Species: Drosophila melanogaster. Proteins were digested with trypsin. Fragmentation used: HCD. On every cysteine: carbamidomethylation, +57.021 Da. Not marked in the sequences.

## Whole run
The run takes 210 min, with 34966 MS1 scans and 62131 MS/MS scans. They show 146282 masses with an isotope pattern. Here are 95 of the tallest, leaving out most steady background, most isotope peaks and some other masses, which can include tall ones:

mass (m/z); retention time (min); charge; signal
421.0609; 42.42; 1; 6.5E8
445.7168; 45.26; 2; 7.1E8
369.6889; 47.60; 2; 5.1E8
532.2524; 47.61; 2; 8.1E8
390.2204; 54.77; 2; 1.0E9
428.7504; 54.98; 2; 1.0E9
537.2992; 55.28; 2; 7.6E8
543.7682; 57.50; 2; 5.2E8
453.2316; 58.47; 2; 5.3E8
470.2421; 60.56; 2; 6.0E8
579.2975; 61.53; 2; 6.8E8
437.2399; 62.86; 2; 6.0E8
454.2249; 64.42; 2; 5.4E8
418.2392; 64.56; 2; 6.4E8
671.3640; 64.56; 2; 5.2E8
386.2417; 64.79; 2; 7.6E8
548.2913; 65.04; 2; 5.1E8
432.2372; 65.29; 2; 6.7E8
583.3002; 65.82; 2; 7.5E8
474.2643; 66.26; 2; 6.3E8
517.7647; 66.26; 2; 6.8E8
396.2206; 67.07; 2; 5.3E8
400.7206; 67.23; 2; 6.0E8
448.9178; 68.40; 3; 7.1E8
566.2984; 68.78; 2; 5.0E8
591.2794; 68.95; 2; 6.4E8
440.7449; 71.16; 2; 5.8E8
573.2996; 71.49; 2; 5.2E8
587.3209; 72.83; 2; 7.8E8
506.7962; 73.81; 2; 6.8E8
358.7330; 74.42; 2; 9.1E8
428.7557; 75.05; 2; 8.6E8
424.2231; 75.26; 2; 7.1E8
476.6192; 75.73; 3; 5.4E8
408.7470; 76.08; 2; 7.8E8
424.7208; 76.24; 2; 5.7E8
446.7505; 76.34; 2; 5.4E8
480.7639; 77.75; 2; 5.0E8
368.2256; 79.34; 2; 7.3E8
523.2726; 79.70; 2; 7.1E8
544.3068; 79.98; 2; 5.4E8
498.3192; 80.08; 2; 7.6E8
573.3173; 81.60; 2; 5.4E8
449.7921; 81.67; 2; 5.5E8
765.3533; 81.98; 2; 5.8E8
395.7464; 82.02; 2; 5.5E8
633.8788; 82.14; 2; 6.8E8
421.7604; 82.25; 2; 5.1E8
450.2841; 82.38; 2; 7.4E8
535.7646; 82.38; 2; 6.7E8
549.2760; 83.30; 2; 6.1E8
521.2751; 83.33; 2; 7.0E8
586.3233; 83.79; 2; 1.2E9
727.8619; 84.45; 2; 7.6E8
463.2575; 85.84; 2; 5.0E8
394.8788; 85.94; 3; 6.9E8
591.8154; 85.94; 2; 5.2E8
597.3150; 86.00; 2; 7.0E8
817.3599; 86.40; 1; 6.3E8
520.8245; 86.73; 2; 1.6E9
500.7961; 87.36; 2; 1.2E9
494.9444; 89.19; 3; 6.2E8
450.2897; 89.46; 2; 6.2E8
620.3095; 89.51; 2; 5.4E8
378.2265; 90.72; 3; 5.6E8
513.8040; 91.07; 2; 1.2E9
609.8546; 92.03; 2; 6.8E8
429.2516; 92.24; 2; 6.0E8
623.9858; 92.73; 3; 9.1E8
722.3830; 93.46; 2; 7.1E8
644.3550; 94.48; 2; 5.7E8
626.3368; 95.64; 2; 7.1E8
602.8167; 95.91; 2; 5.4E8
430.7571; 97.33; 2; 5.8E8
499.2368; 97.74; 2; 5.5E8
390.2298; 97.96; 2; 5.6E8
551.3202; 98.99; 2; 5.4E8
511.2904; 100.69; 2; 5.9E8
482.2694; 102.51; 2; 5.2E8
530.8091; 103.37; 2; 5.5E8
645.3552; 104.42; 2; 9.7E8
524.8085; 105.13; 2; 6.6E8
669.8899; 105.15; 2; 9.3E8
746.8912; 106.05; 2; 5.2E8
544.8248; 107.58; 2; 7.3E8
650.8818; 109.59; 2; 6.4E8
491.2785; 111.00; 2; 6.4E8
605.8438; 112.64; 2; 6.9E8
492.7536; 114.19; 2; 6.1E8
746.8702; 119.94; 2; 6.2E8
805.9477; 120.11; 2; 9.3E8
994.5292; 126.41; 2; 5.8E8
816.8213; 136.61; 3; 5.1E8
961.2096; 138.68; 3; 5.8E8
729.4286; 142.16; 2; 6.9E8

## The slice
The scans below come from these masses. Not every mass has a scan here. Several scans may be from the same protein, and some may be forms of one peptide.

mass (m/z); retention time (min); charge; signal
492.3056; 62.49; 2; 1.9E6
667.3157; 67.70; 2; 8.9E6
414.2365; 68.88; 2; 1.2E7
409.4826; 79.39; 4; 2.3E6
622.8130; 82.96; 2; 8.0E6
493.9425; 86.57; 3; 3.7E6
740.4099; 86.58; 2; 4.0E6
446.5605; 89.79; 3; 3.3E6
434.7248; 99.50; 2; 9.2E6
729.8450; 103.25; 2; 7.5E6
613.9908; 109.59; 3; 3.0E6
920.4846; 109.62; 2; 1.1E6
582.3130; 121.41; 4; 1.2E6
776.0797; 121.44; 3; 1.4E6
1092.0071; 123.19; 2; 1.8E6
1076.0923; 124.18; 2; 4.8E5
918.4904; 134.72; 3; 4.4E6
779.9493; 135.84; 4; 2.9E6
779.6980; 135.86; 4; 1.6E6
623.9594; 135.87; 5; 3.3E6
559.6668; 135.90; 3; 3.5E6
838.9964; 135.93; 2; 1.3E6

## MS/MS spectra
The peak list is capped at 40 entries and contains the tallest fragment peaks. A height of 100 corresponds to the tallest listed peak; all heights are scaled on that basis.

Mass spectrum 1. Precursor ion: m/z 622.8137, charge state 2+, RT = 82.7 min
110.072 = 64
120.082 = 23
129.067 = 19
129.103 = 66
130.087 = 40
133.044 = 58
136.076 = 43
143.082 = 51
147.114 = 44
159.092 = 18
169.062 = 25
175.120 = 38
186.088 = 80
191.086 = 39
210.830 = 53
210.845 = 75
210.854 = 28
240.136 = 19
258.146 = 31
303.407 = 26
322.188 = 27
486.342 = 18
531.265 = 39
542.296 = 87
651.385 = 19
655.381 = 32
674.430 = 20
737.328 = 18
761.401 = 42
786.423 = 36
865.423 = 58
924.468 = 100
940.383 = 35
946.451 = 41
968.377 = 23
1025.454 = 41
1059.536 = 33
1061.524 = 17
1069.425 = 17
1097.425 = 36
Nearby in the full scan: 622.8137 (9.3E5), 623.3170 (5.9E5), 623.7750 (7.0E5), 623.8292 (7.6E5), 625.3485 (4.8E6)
Peaks accounted for: y1+ +K = 147.114, y5+ = 542.296, y6+ +L = 655.381, y7+ +M = 786.423, y8+ +C = 946.451, y9+ +L = 1059.536, b2+ +GQ = 186.088, y1-H2O+ = 129.103, y1-NH3+ = 130.087, b2-NH3+ = 169.062, Imm-C(cam) = 133.044
Best hit: GQLCMLPNSPK (99%)
From: Protoporphyrinogen oxidase (Ppox, Q9VC52)

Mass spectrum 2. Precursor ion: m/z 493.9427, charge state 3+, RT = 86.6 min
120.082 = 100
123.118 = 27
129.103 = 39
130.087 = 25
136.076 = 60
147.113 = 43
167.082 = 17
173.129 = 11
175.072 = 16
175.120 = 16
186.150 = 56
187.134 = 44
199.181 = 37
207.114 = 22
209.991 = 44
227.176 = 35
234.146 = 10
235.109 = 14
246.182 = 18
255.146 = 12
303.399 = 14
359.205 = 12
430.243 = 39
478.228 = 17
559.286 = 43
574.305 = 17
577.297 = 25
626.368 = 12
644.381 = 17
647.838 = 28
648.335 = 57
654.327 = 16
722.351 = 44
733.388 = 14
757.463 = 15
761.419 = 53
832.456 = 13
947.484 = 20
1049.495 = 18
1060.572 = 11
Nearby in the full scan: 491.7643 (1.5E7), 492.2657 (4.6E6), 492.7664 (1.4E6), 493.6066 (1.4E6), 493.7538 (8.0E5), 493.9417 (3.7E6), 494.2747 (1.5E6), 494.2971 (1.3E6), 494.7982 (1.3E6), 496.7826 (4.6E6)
Peaks accounted for: y1+ +R = 175.120, y3+ +SP = 359.205, y5+ +EA = 559.286, y6+ +Y = 722.351, b4+ = 430.243, b6+ +LT = 644.381, b7+ +I = 757.463, y2-NH3+ = 255.146, b4-NH3++ = 207.114, b6-H2O+ = 626.368, Imm-F = 120.082, Imm-Y = 136.076
Best hit: FGKPLTIYEASPR as its M+1 isotope (99%)
From: Protoporphyrinogen oxidase (Ppox, Q9VC52)

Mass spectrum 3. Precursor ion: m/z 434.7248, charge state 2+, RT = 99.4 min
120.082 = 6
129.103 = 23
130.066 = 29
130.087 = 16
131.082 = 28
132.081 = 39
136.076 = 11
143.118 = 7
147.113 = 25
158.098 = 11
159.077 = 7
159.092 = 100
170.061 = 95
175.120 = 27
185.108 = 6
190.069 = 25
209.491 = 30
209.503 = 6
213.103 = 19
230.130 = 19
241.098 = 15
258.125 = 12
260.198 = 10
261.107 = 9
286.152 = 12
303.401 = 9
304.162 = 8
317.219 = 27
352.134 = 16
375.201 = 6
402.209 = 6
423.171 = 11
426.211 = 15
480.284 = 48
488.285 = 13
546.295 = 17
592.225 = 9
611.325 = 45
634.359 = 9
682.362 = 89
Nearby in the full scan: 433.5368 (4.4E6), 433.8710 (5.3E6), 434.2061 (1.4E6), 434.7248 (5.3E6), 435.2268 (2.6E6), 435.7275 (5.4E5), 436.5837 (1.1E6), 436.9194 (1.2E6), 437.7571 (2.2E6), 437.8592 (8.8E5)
Peaks accounted for: y1+ +K = 147.113, y2+ +L = 260.198, y3+ +G = 317.219, y4+ +Y = 480.284, y5+ +M = 611.325, y6+ +A = 682.362, b2+ +WA = 258.125, y1-H2O+ = 129.103, y1-NH3+ = 130.087, a2+ = 230.130, precursor-NH3++ = 426.211, MYG internal = 352.134, AMYG internal = 423.171, Imm-Y = 136.076, Imm-W = 159.092
Best hit: WAMYGLK (99%)
From: Protoporphyrinogen oxidase (Ppox, Q9VC52)

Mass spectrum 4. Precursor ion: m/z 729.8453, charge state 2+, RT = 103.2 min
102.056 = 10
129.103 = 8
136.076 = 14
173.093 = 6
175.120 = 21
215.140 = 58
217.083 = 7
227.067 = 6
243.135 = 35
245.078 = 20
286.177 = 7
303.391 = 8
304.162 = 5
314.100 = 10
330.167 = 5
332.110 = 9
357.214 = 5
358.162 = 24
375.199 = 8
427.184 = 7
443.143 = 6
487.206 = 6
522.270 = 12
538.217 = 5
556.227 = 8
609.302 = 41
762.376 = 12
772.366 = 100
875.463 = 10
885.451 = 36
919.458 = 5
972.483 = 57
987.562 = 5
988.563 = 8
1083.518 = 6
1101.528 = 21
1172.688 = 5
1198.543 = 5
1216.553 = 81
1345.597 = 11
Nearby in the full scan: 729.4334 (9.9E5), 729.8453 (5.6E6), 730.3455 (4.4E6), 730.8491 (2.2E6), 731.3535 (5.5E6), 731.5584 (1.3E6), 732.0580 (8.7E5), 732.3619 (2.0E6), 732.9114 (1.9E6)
Peaks accounted for: y1+ +R = 175.120, y2+ +E = 304.162, y3+ +A = 375.199, y4+ +F = 522.270, y5+ +S = 609.302, y6+ +Y = 772.366, y7+ +I = 885.451, y8+ +S = 972.483, y9+ +E = 1101.528, y10+ +D = 1216.553, y11+ +E = 1345.597, b2+ +LE = 243.135, b3+ +D = 358.162, b4+ +E = 487.206, y9-H2O+ = 1083.518, y10-H2O+ = 1198.543, b5-H2O+ = 556.227, a2+ = 215.140, a3+ = 330.167, ES internal = 217.083, ED-H2O internal = 227.067, ED internal = 245.078, DES-H2O internal = 314.100, DES internal = 332.110, Imm-E = 102.056, Imm-Y = 136.076
Best hit: LEDESIYSFAER (99%)
From: Protoporphyrinogen oxidase (Ppox, Q9VC52)

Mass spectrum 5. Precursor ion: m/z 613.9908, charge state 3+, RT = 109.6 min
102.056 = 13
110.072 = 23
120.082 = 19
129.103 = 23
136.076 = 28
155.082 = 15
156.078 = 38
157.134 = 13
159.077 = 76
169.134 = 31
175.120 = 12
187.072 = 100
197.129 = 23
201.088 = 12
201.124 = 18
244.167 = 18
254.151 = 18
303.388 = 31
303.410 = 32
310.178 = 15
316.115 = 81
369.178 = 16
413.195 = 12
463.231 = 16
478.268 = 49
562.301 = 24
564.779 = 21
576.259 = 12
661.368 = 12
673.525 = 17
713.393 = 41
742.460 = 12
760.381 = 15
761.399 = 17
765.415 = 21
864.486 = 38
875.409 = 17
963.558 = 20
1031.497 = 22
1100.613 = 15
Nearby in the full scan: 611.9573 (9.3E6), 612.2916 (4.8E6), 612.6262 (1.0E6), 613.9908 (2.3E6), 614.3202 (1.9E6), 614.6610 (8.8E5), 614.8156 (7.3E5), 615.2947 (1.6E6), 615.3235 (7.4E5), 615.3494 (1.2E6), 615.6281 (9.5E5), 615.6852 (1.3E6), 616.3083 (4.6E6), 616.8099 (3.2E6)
Peaks accounted for: y2+ +YK = 310.178, y4+ +PA = 478.268, y7+ +SSL = 765.415, y8+ +V = 864.486, y9+ +V = 963.558, y10+ +H = 1100.613, y13++ +PVE = 713.393, b2+ +DA = 187.072, b3+ +E = 316.115, y1-H2O+ = 129.103, a2+ = 159.077, VP-CO internal = 169.134, VP internal = 197.129, AE internal = 201.088, SL internal = 201.124, PVEH internal = 463.231, PVEHV internal = 562.301, PVEHVV internal = 661.368, Imm-E = 102.056, Imm-H = 110.072, Imm-Y = 136.076
Best hit: DAEVPVEHVVSSLPAYK (99%)
From: Protoporphyrinogen oxidase (Ppox, Q9VC52)

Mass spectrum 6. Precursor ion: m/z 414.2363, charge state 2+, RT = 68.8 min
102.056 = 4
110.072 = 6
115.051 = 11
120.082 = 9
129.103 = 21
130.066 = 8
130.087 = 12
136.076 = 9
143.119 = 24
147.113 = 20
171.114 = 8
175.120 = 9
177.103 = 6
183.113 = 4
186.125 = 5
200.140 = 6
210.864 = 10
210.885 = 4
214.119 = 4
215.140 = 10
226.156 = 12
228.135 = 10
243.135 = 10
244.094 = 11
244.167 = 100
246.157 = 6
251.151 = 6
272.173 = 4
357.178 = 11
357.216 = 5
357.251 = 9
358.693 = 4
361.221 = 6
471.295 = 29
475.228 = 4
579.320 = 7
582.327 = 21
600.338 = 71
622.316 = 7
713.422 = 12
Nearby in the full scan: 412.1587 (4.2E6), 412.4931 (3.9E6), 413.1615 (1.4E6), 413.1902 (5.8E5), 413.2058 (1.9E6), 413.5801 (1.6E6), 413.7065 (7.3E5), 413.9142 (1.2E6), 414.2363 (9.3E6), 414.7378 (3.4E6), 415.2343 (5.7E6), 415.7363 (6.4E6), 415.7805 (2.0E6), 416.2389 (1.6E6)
Peaks accounted for: y1+ +K = 147.113, y2+ +P = 244.167, y3+ +L = 357.251, y4+ +N = 471.295, y5+ +E = 600.338, y6+ +L = 713.422, y6++ = 357.216, b2+ +GG = 115.051, b3+ +L = 228.135, b4+ +E = 357.178, y1-H2O+ = 129.103, y1-NH3+ = 130.087, y2-H2O+ = 226.156, y5-H2O+ = 582.327, a3+ = 200.140, GL-CO internal = 143.119, GL internal = 171.114, LE-CO internal = 215.140, LE internal = 243.135, EN internal = 244.094, Imm-E = 102.056
Best hit: GGLENLPK (99%)
From: Protoporphyrinogen oxidase (Ppox, Q9VC52)

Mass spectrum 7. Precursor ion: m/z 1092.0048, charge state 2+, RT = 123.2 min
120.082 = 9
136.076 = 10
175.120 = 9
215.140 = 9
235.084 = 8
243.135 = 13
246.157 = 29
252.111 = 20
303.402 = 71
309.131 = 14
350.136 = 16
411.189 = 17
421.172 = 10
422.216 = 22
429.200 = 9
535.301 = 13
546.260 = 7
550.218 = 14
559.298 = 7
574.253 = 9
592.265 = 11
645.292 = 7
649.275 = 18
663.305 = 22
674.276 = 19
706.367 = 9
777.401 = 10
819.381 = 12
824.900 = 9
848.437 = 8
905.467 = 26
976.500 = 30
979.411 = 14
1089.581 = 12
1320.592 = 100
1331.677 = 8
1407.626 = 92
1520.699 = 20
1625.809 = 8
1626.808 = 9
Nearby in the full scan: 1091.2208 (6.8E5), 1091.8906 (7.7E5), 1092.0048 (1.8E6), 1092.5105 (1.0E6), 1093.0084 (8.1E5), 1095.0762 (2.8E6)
Peaks accounted for: y1+ +R = 175.120, y2+ +A = 246.157, y6+ = 649.275, y8+ +GI = 819.381, y9+ +C = 979.411, y12+ +PMI = 1320.592, y13+ +S = 1407.626, y14+ +I = 1520.699, b2+ +EI = 243.135, b4+ +AD = 429.200, b5+ +Y = 592.265, b6+ +A = 663.305, b4-H2O+ = 411.189, b5-H2O+ = 574.253, b6-H2O+ = 645.292, a2+ = 215.140, ADY internal = 350.136, ADYA internal = 421.172, Imm-Y = 136.076
Best hit: EIADYAISPMICGICAGDAR (99%)
From: Protoporphyrinogen oxidase (Ppox, Q9VC52)

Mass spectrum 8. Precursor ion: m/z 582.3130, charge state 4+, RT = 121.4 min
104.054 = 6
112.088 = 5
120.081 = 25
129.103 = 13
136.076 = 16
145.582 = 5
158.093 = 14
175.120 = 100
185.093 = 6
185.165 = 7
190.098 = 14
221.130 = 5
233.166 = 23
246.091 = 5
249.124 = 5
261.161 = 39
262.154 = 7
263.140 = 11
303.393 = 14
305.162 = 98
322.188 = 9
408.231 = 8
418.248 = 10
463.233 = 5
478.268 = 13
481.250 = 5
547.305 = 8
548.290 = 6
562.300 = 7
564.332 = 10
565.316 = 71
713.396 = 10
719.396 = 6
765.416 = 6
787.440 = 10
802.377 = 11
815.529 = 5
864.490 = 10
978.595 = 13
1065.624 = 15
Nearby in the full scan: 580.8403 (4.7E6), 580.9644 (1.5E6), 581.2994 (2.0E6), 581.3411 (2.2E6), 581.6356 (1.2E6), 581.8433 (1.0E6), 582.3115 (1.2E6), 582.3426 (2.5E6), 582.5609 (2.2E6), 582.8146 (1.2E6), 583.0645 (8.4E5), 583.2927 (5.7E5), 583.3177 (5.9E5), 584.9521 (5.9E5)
Compared with scan 5, this peptide measures about 486.27 Da heavier. Shared peaks include scan 5's y4+, y7+, y8+ and y13++. Shifted by that mass: that scan's b3+ to 802.377 (b7+ here).
Peaks accounted for: y4+ = 478.268, y7+ +SSL = 765.416, y8+ +V = 864.490, y13++ = 713.396, b2+ +MN = 246.091, b7+ = 802.377, y1-H2O+ = 129.103, Imm-M = 104.054, Imm-Y = 136.076
Best hit: MNIKDAEVPVEHVVSSLPAYK (90%)
From: Protoporphyrinogen oxidase (Ppox, Q9VC52)

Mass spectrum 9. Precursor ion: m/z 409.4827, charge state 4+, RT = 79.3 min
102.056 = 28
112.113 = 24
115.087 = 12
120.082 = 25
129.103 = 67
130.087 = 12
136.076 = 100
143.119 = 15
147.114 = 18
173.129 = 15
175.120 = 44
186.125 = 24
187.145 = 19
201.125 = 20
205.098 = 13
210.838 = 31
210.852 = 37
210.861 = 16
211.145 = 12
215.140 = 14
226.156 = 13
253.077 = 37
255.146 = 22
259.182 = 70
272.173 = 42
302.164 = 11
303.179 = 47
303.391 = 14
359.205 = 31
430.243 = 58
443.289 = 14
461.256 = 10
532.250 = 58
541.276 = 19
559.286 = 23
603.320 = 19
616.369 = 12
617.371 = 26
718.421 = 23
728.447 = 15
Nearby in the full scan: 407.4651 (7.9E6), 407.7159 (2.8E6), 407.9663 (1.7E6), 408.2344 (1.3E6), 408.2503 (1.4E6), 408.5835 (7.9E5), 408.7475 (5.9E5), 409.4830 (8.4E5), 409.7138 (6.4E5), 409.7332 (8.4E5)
Peaks accounted for: y1+ +R = 175.120, y2+ +P = 272.173, y3+ +S = 359.205, y4+ +A = 430.243, y5+ +E = 559.286, y2-NH3+ = 255.146, y5-H2O+ = 541.276, Imm-E = 102.056, Imm-F = 120.082, Imm-Y = 136.076
Best hit: RFGKPLTIYEASPR (90%)
From: Protoporphyrinogen oxidase (Ppox, Q9VC52)

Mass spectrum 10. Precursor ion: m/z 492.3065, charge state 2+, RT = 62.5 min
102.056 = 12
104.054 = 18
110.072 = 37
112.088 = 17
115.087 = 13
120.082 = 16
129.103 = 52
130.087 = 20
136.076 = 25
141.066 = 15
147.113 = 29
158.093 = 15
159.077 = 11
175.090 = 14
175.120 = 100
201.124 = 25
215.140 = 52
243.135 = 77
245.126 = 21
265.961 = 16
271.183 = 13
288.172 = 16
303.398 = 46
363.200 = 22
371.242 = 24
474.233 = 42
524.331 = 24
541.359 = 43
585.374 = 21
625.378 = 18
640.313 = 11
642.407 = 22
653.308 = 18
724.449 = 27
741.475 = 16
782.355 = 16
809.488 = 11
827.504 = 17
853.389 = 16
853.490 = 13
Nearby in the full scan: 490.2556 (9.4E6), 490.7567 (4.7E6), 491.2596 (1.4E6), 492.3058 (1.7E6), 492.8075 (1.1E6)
Peaks accounted for: y1+ +R = 175.120, y4+ +PIR = 541.359, y4++ = 271.183, y5+ +T = 642.407, y6+ +V = 741.475, y6++ = 371.242, b2+ +LE = 243.135, b7+ = 809.488, y1-NH3+ = 158.093, y4-NH3+ = 524.331, y5-NH3+ = 625.378, y6-NH3+ = 724.449, y7-NH3+ = 853.490, a2+ = 215.140, VT internal = 201.124, Imm-E = 102.056, Imm-R-NH3 = 112.088
Best hit: LEVTPIRR (80%)
From: Protoporphyrinogen oxidase (Ppox, Q9VC52), if the peptide is right

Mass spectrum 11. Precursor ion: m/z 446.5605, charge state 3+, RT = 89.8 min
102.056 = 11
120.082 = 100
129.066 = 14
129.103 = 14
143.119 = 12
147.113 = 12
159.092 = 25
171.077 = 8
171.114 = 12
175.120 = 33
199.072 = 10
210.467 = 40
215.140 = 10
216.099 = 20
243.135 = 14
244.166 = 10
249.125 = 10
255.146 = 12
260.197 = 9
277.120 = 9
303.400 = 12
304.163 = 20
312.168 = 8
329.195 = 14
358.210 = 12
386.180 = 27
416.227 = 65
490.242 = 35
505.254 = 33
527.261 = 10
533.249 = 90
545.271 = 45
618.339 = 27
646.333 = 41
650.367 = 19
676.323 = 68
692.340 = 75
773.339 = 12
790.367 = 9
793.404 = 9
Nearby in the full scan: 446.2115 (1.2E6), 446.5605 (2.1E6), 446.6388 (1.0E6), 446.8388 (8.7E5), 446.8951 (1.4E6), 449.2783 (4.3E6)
Peaks accounted for: y1+ +R = 175.120, y3+ +GP = 329.195, y4+ +S = 416.227, y5+ +E = 545.271, y6+ +F = 692.340, b3+ +DRN = 386.180, b4+ +F = 533.249, b5+ +I = 646.333, b6+ +F = 793.404, y2-NH3+ = 255.146, y3-NH3+ = 312.168, y5-H2O+ = 527.261, a4+ = 505.254, a5+ = 618.339, FE-CO internal = 249.125, FE internal = 277.120, Imm-E = 102.056, Imm-F = 120.082
Best hit: DRNFIFESGPR (99%)
From: Protoporphyrinogen oxidase (Ppox, Q9VC52)

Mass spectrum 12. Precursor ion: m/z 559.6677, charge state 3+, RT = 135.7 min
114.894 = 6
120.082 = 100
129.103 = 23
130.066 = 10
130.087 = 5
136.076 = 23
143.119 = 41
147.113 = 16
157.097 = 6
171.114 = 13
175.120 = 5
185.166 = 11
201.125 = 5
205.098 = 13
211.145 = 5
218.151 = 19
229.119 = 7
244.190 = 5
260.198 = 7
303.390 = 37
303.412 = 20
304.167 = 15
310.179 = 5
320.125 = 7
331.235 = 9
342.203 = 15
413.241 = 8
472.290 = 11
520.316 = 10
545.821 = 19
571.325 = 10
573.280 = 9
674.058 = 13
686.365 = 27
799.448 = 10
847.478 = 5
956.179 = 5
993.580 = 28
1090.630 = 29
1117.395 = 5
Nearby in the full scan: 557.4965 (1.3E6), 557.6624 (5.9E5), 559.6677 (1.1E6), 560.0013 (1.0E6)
Peaks accounted for: y1+ +K = 147.113, y2+ +Y = 310.179, y4+ +PL = 520.316, y8+ = 993.580, y9+ +P = 1090.630, y9++ = 545.821, b2+ +GL = 171.114, y1-H2O+ = 129.103, y1-NH3+ = 130.087, a2+ = 143.119, GV internal = 157.097, FG internal = 205.098, LP internal = 211.145, FGV internal = 304.167, PPFTK internal = 571.325, Imm-F = 120.082, Imm-Y = 136.076
Best hit: GLFGVLPPFTKPLYK (90%)
From: Protoporphyrinogen oxidase (Ppox, Q9VC52)

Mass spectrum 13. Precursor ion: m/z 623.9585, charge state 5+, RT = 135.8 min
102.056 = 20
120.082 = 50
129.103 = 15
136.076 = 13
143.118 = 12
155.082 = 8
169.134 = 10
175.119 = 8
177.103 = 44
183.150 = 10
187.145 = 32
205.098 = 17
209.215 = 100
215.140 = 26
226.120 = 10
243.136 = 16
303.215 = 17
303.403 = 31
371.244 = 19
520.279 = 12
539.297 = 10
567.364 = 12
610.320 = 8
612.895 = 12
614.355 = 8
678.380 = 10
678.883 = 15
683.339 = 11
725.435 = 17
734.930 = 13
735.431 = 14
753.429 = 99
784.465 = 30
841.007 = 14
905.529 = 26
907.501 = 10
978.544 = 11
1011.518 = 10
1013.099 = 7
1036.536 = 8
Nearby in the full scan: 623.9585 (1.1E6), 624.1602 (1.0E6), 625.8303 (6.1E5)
Peaks accounted for: y1+ +R = 175.119, y10++ = 612.895, y12++ +ED = 734.930, y13++ +V = 784.465, y14++ +L = 841.007, y15++ +E = 905.529, b2+ +TI = 215.140, b3+ +R = 371.244, b5+ +PV = 567.364, b7+ +GE = 753.429, b9+ +PG = 907.501, b10+ +A = 978.544, a2+ = 187.145, a7+ = 725.435, PGA internal = 226.120, Imm-E = 102.056, y12++ iso1 = 735.431
Best hit: TIRPVGEPGANTLELVEDLKLEVTPIRR (90%)
From: Protoporphyrinogen oxidase (Ppox, Q9VC52)

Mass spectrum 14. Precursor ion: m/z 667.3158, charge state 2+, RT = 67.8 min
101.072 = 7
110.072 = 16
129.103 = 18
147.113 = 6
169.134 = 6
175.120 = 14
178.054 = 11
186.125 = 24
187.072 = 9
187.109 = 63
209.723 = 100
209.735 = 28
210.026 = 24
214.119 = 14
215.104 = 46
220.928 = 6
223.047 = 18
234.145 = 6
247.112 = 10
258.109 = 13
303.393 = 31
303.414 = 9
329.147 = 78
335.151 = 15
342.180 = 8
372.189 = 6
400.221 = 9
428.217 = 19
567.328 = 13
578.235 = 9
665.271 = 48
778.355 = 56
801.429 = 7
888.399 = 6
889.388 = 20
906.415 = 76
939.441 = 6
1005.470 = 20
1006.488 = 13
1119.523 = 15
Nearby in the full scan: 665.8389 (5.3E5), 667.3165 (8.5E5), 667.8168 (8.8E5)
Peaks accounted for: y1+ +R = 175.120, y2+ +C = 335.151, y4+ +NE = 578.235, y5+ +S = 665.271, y6+ +L = 778.355, y7+ +Q = 906.415, y9+ +NV = 1119.523, b2+ +DV = 215.104, b3+ +N = 329.147, b4+ +V = 428.217, y7-H2O+ = 888.399, y7-NH3+ = 889.388, a2+ = 187.109, a4+ = 400.221, VN-CO internal = 186.125, VN internal = 214.119, NVQ internal = 342.180, Imm-Q = 101.072
Best hit: DVNVQLSNECR (99%)
From: Protoporphyrinogen oxidase (Ppox, Q9VC52)

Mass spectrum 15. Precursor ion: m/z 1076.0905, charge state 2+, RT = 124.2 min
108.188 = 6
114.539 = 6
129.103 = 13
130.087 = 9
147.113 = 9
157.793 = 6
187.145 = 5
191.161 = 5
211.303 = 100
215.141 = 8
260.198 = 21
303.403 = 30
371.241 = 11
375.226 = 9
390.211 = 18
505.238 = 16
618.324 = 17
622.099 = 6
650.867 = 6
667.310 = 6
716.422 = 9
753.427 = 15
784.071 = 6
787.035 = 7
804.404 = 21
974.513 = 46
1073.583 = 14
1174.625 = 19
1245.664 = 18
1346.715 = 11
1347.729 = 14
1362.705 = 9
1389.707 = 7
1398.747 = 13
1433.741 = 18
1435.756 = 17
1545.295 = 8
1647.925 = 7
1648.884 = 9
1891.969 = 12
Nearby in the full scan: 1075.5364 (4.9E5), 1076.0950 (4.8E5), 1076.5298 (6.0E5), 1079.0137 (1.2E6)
Relative to scan 13, the neutral mass is about 964.59 Da lighter. Recurring here: that scan's b2+, b3+ and b7+.
Peaks accounted for: y1+ +K = 147.113, y2+ +L = 260.198, y3+ +D = 375.226, y6+ +LVE = 716.422, y13+ = 1398.747, b2+ +TI = 215.141, b3+ +R = 371.241, b7+ = 753.427, b14+ = 1435.756, b16+ +LV = 1647.925, b18+ +ED = 1891.969, y1-H2O+ = 129.103, y1-NH3+ = 130.087, a2+ = 187.145
Best hit: TIRPVGEPGANTLELVEDLK (90%)
From: Protoporphyrinogen oxidase (Ppox, Q9VC52)
Probably co-isolated: VASEDSGASTATVGLWIDAGSR, charge 2, m/z 1075.53; its peaks: y4+ = 390.211, y5+ = 505.238, y6+ = 618.324, y7+ = 804.404, y9+ = 974.513, y10+ = 1073.583, y11+ = 1174.625, y12+ = 1245.664, y13+ = 1346.715, y14+ = 1433.741

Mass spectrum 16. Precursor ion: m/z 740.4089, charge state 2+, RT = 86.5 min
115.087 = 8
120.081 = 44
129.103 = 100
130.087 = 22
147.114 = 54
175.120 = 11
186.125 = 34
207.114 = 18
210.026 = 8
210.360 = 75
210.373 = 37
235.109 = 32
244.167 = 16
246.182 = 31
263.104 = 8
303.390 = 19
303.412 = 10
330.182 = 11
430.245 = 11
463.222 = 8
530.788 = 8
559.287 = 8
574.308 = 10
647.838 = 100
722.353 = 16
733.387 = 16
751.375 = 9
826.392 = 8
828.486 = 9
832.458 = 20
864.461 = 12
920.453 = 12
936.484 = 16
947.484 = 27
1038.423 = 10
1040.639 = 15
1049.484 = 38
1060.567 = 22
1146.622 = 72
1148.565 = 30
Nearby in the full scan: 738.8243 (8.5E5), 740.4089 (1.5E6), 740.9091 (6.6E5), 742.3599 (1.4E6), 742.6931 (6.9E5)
Peaks accounted for: y1+ +R = 175.120, y5+ = 559.287, y6+ +Y = 722.353, y8+ +TI = 936.484, y10+ +PL = 1146.622, b4+ = 430.245, Imm-F = 120.081
Best hit: FGKPLTIYEASPR as its M+1 isotope (99%)
From: Protoporphyrinogen oxidase (Ppox, Q9VC52)

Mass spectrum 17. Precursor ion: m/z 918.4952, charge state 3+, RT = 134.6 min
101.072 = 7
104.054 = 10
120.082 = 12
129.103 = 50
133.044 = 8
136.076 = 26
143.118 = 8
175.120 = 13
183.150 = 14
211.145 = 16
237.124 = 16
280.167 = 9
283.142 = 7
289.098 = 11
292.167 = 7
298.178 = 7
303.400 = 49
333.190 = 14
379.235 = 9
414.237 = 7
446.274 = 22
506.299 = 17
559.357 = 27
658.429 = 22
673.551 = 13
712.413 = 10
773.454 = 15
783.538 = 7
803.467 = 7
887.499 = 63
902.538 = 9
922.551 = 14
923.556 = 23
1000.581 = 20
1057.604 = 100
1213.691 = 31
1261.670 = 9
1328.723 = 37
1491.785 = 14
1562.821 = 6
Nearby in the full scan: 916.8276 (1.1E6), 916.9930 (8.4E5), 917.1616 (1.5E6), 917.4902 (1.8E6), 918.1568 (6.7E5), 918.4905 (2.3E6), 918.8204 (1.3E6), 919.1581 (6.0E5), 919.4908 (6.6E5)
Peaks accounted for: y1+ +R = 175.120, y3+ +SA = 333.190, y4+ +L = 446.274, y5+ +I = 559.357, y6+ +V = 658.429, y7+ +D = 773.454, y8+ +N = 887.499, y9+ +I = 1000.581, y10+ +G = 1057.604, y12+ +GV = 1213.691, y13+ +D = 1328.723, y14+ +Y = 1491.785, y15+ +A = 1562.821, b4+ = 506.299, b7+ +PLS = 803.467, b8+ +V = 902.538, b12+ = 1261.670, a2+ = 237.124, LP-CO internal = 183.150, LP internal = 211.145, PLS-H2O internal = 280.167, CGA internal = 289.098, YK internal = 292.167, PLS internal = 298.178, Imm-C(cam) = 133.044, Imm-Y = 136.076
Best hit: TYKLPLSVCGAAYDGVGINDVILSAR as its M+1 isotope (90%)
From: Protoporphyrinogen oxidase (Ppox, Q9VC52)

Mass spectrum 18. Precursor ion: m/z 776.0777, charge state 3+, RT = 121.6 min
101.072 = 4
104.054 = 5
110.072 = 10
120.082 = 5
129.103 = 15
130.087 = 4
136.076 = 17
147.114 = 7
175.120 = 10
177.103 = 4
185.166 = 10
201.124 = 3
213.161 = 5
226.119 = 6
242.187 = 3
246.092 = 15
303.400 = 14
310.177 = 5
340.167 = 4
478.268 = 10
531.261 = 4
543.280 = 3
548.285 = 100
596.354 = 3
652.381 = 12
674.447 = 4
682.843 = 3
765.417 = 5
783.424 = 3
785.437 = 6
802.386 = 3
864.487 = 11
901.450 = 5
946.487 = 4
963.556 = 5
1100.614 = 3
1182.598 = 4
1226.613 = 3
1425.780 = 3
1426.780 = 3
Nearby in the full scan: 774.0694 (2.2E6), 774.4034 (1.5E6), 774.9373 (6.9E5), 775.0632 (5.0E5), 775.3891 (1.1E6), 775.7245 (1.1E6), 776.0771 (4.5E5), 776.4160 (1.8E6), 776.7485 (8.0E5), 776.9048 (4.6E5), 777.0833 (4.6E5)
The same neutral mass as scan 8, at another charge and at about the same time. Recurring here: scan 8's b2+, b7+, y4+, y7+ and y8+.
Peaks accounted for: y1+ +K = 147.114, y2+ +Y = 310.177, y4+ +PA = 478.268, y7+ +SSL = 765.417, y8+ +V = 864.487, y9+ +V = 963.556, y10+ +H = 1100.614, y13+ +PVE = 1425.780, b2+ +MN = 246.092, b7+ = 802.386, b8+ +V = 901.450, b11+ +PVE = 1226.613, y1-H2O+ = 129.103, y1-NH3+ = 130.087, Imm-M = 104.054, Imm-H = 110.072, Imm-Y = 136.076, y13+ iso1 = 1426.780
Best hit: MNIKDAEVPVEHVVSSLPAYK (99%)
From: Protoporphyrinogen oxidase (Ppox, Q9VC52)

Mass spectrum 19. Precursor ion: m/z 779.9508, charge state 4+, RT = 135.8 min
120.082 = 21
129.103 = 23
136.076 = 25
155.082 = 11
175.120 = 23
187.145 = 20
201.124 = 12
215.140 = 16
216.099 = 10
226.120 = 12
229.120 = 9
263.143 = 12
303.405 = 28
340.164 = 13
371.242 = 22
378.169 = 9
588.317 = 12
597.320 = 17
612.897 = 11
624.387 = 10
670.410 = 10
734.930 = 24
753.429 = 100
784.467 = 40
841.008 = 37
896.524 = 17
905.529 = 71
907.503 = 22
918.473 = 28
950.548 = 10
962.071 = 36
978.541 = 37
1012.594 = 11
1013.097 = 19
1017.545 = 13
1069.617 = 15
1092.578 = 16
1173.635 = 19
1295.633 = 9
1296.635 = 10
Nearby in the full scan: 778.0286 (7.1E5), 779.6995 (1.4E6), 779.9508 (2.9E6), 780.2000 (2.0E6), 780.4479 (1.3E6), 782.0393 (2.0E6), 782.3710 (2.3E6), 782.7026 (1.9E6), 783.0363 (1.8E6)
Peaks accounted for: y1+ +R = 175.120, y10++ = 612.897, y11++ +D = 670.410, y12++ +E = 734.930, y13++ +V = 784.467, y14++ +L = 841.008, y15++ +E = 905.529, y16++ +L = 962.071, y17++ +T = 1012.594, y18++ +N = 1069.617, b2+ +TI = 215.140, b3+ +R = 371.242, b6+ +PVG = 624.387, b7+ +E = 753.429, b9+ +PG = 907.503, b10+ +A = 978.541, b11+ +N = 1092.578, b12++ +T = 597.320, y15-H2O++ = 896.524, b12-H2O++ = 588.317, a2+ = 187.145, a10+ = 950.548, PG internal = 155.082, VT internal = 201.124, NT internal = 216.099, PGA internal = 226.120, VE internal = 229.120, PGAN internal = 340.164, y17++ iso1 = 1013.097
Best hit: TIRPVGEPGANTLELVEDLKLEVTPIRR as its M+1 isotope (99%)
From: Protoporphyrinogen oxidase (Ppox, Q9VC52)

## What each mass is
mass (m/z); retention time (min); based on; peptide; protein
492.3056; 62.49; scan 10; LEVTPIRR (uncertain); Ppox, if the peptide is right
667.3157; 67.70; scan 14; DVNVQLSNECR; Ppox
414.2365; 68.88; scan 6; GGLENLPK; Ppox
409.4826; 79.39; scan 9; RFGKPLTIYEASPR; Ppox
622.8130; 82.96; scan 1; GQLCMLPNSPK; Ppox
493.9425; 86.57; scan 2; FGKPLTIYEASPR as its M+1 isotope; Ppox
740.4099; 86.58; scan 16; FGKPLTIYEASPR as its M+1 isotope; Ppox
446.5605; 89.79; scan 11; DRNFIFESGPR; Ppox
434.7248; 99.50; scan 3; WAMYGLK; Ppox
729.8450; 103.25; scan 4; LEDESIYSFAER; Ppox
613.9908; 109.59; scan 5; DAEVPVEHVVSSLPAYK; Ppox
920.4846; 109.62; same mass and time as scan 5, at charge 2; DAEVPVEHVVSSLPAYK; Ppox
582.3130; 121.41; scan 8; MNIKDAEVPVEHVVSSLPAYK; Ppox
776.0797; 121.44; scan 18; MNIKDAEVPVEHVVSSLPAYK; Ppox
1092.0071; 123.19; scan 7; EIADYAISPMICGICAGDAR; Ppox
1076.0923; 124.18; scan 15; TIRPVGEPGANTLELVEDLK; Ppox
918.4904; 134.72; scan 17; TYKLPLSVCGAAYDGVGINDVILSAR as its M+1 isotope; Ppox
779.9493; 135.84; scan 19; TIRPVGEPGANTLELVEDLKLEVTPIRR as its M+1 isotope; Ppox
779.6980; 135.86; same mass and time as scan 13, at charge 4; TIRPVGEPGANTLELVEDLKLEVTPIRR; Ppox
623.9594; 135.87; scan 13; TIRPVGEPGANTLELVEDLKLEVTPIRR; Ppox
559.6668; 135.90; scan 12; GLFGVLPPFTKPLYK; Ppox
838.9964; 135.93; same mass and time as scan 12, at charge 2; GLFGVLPPFTKPLYK; Ppox

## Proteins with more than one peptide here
- Scans 1, 2, 3, 4, 5, 6, 7, 8, 9, 11, 12, 13, 14, 15, 16, 17, 18 and 19: 15 peptides of Protoporphyrinogen oxidase (Ppox, Q9VC52). These scans cover residues 22-35, 47-85, 99-124, 139-150, 155-174, 233-247, 257-267, 278-298 and 441-466 of its 475 residues. Scan 10 may belong here too.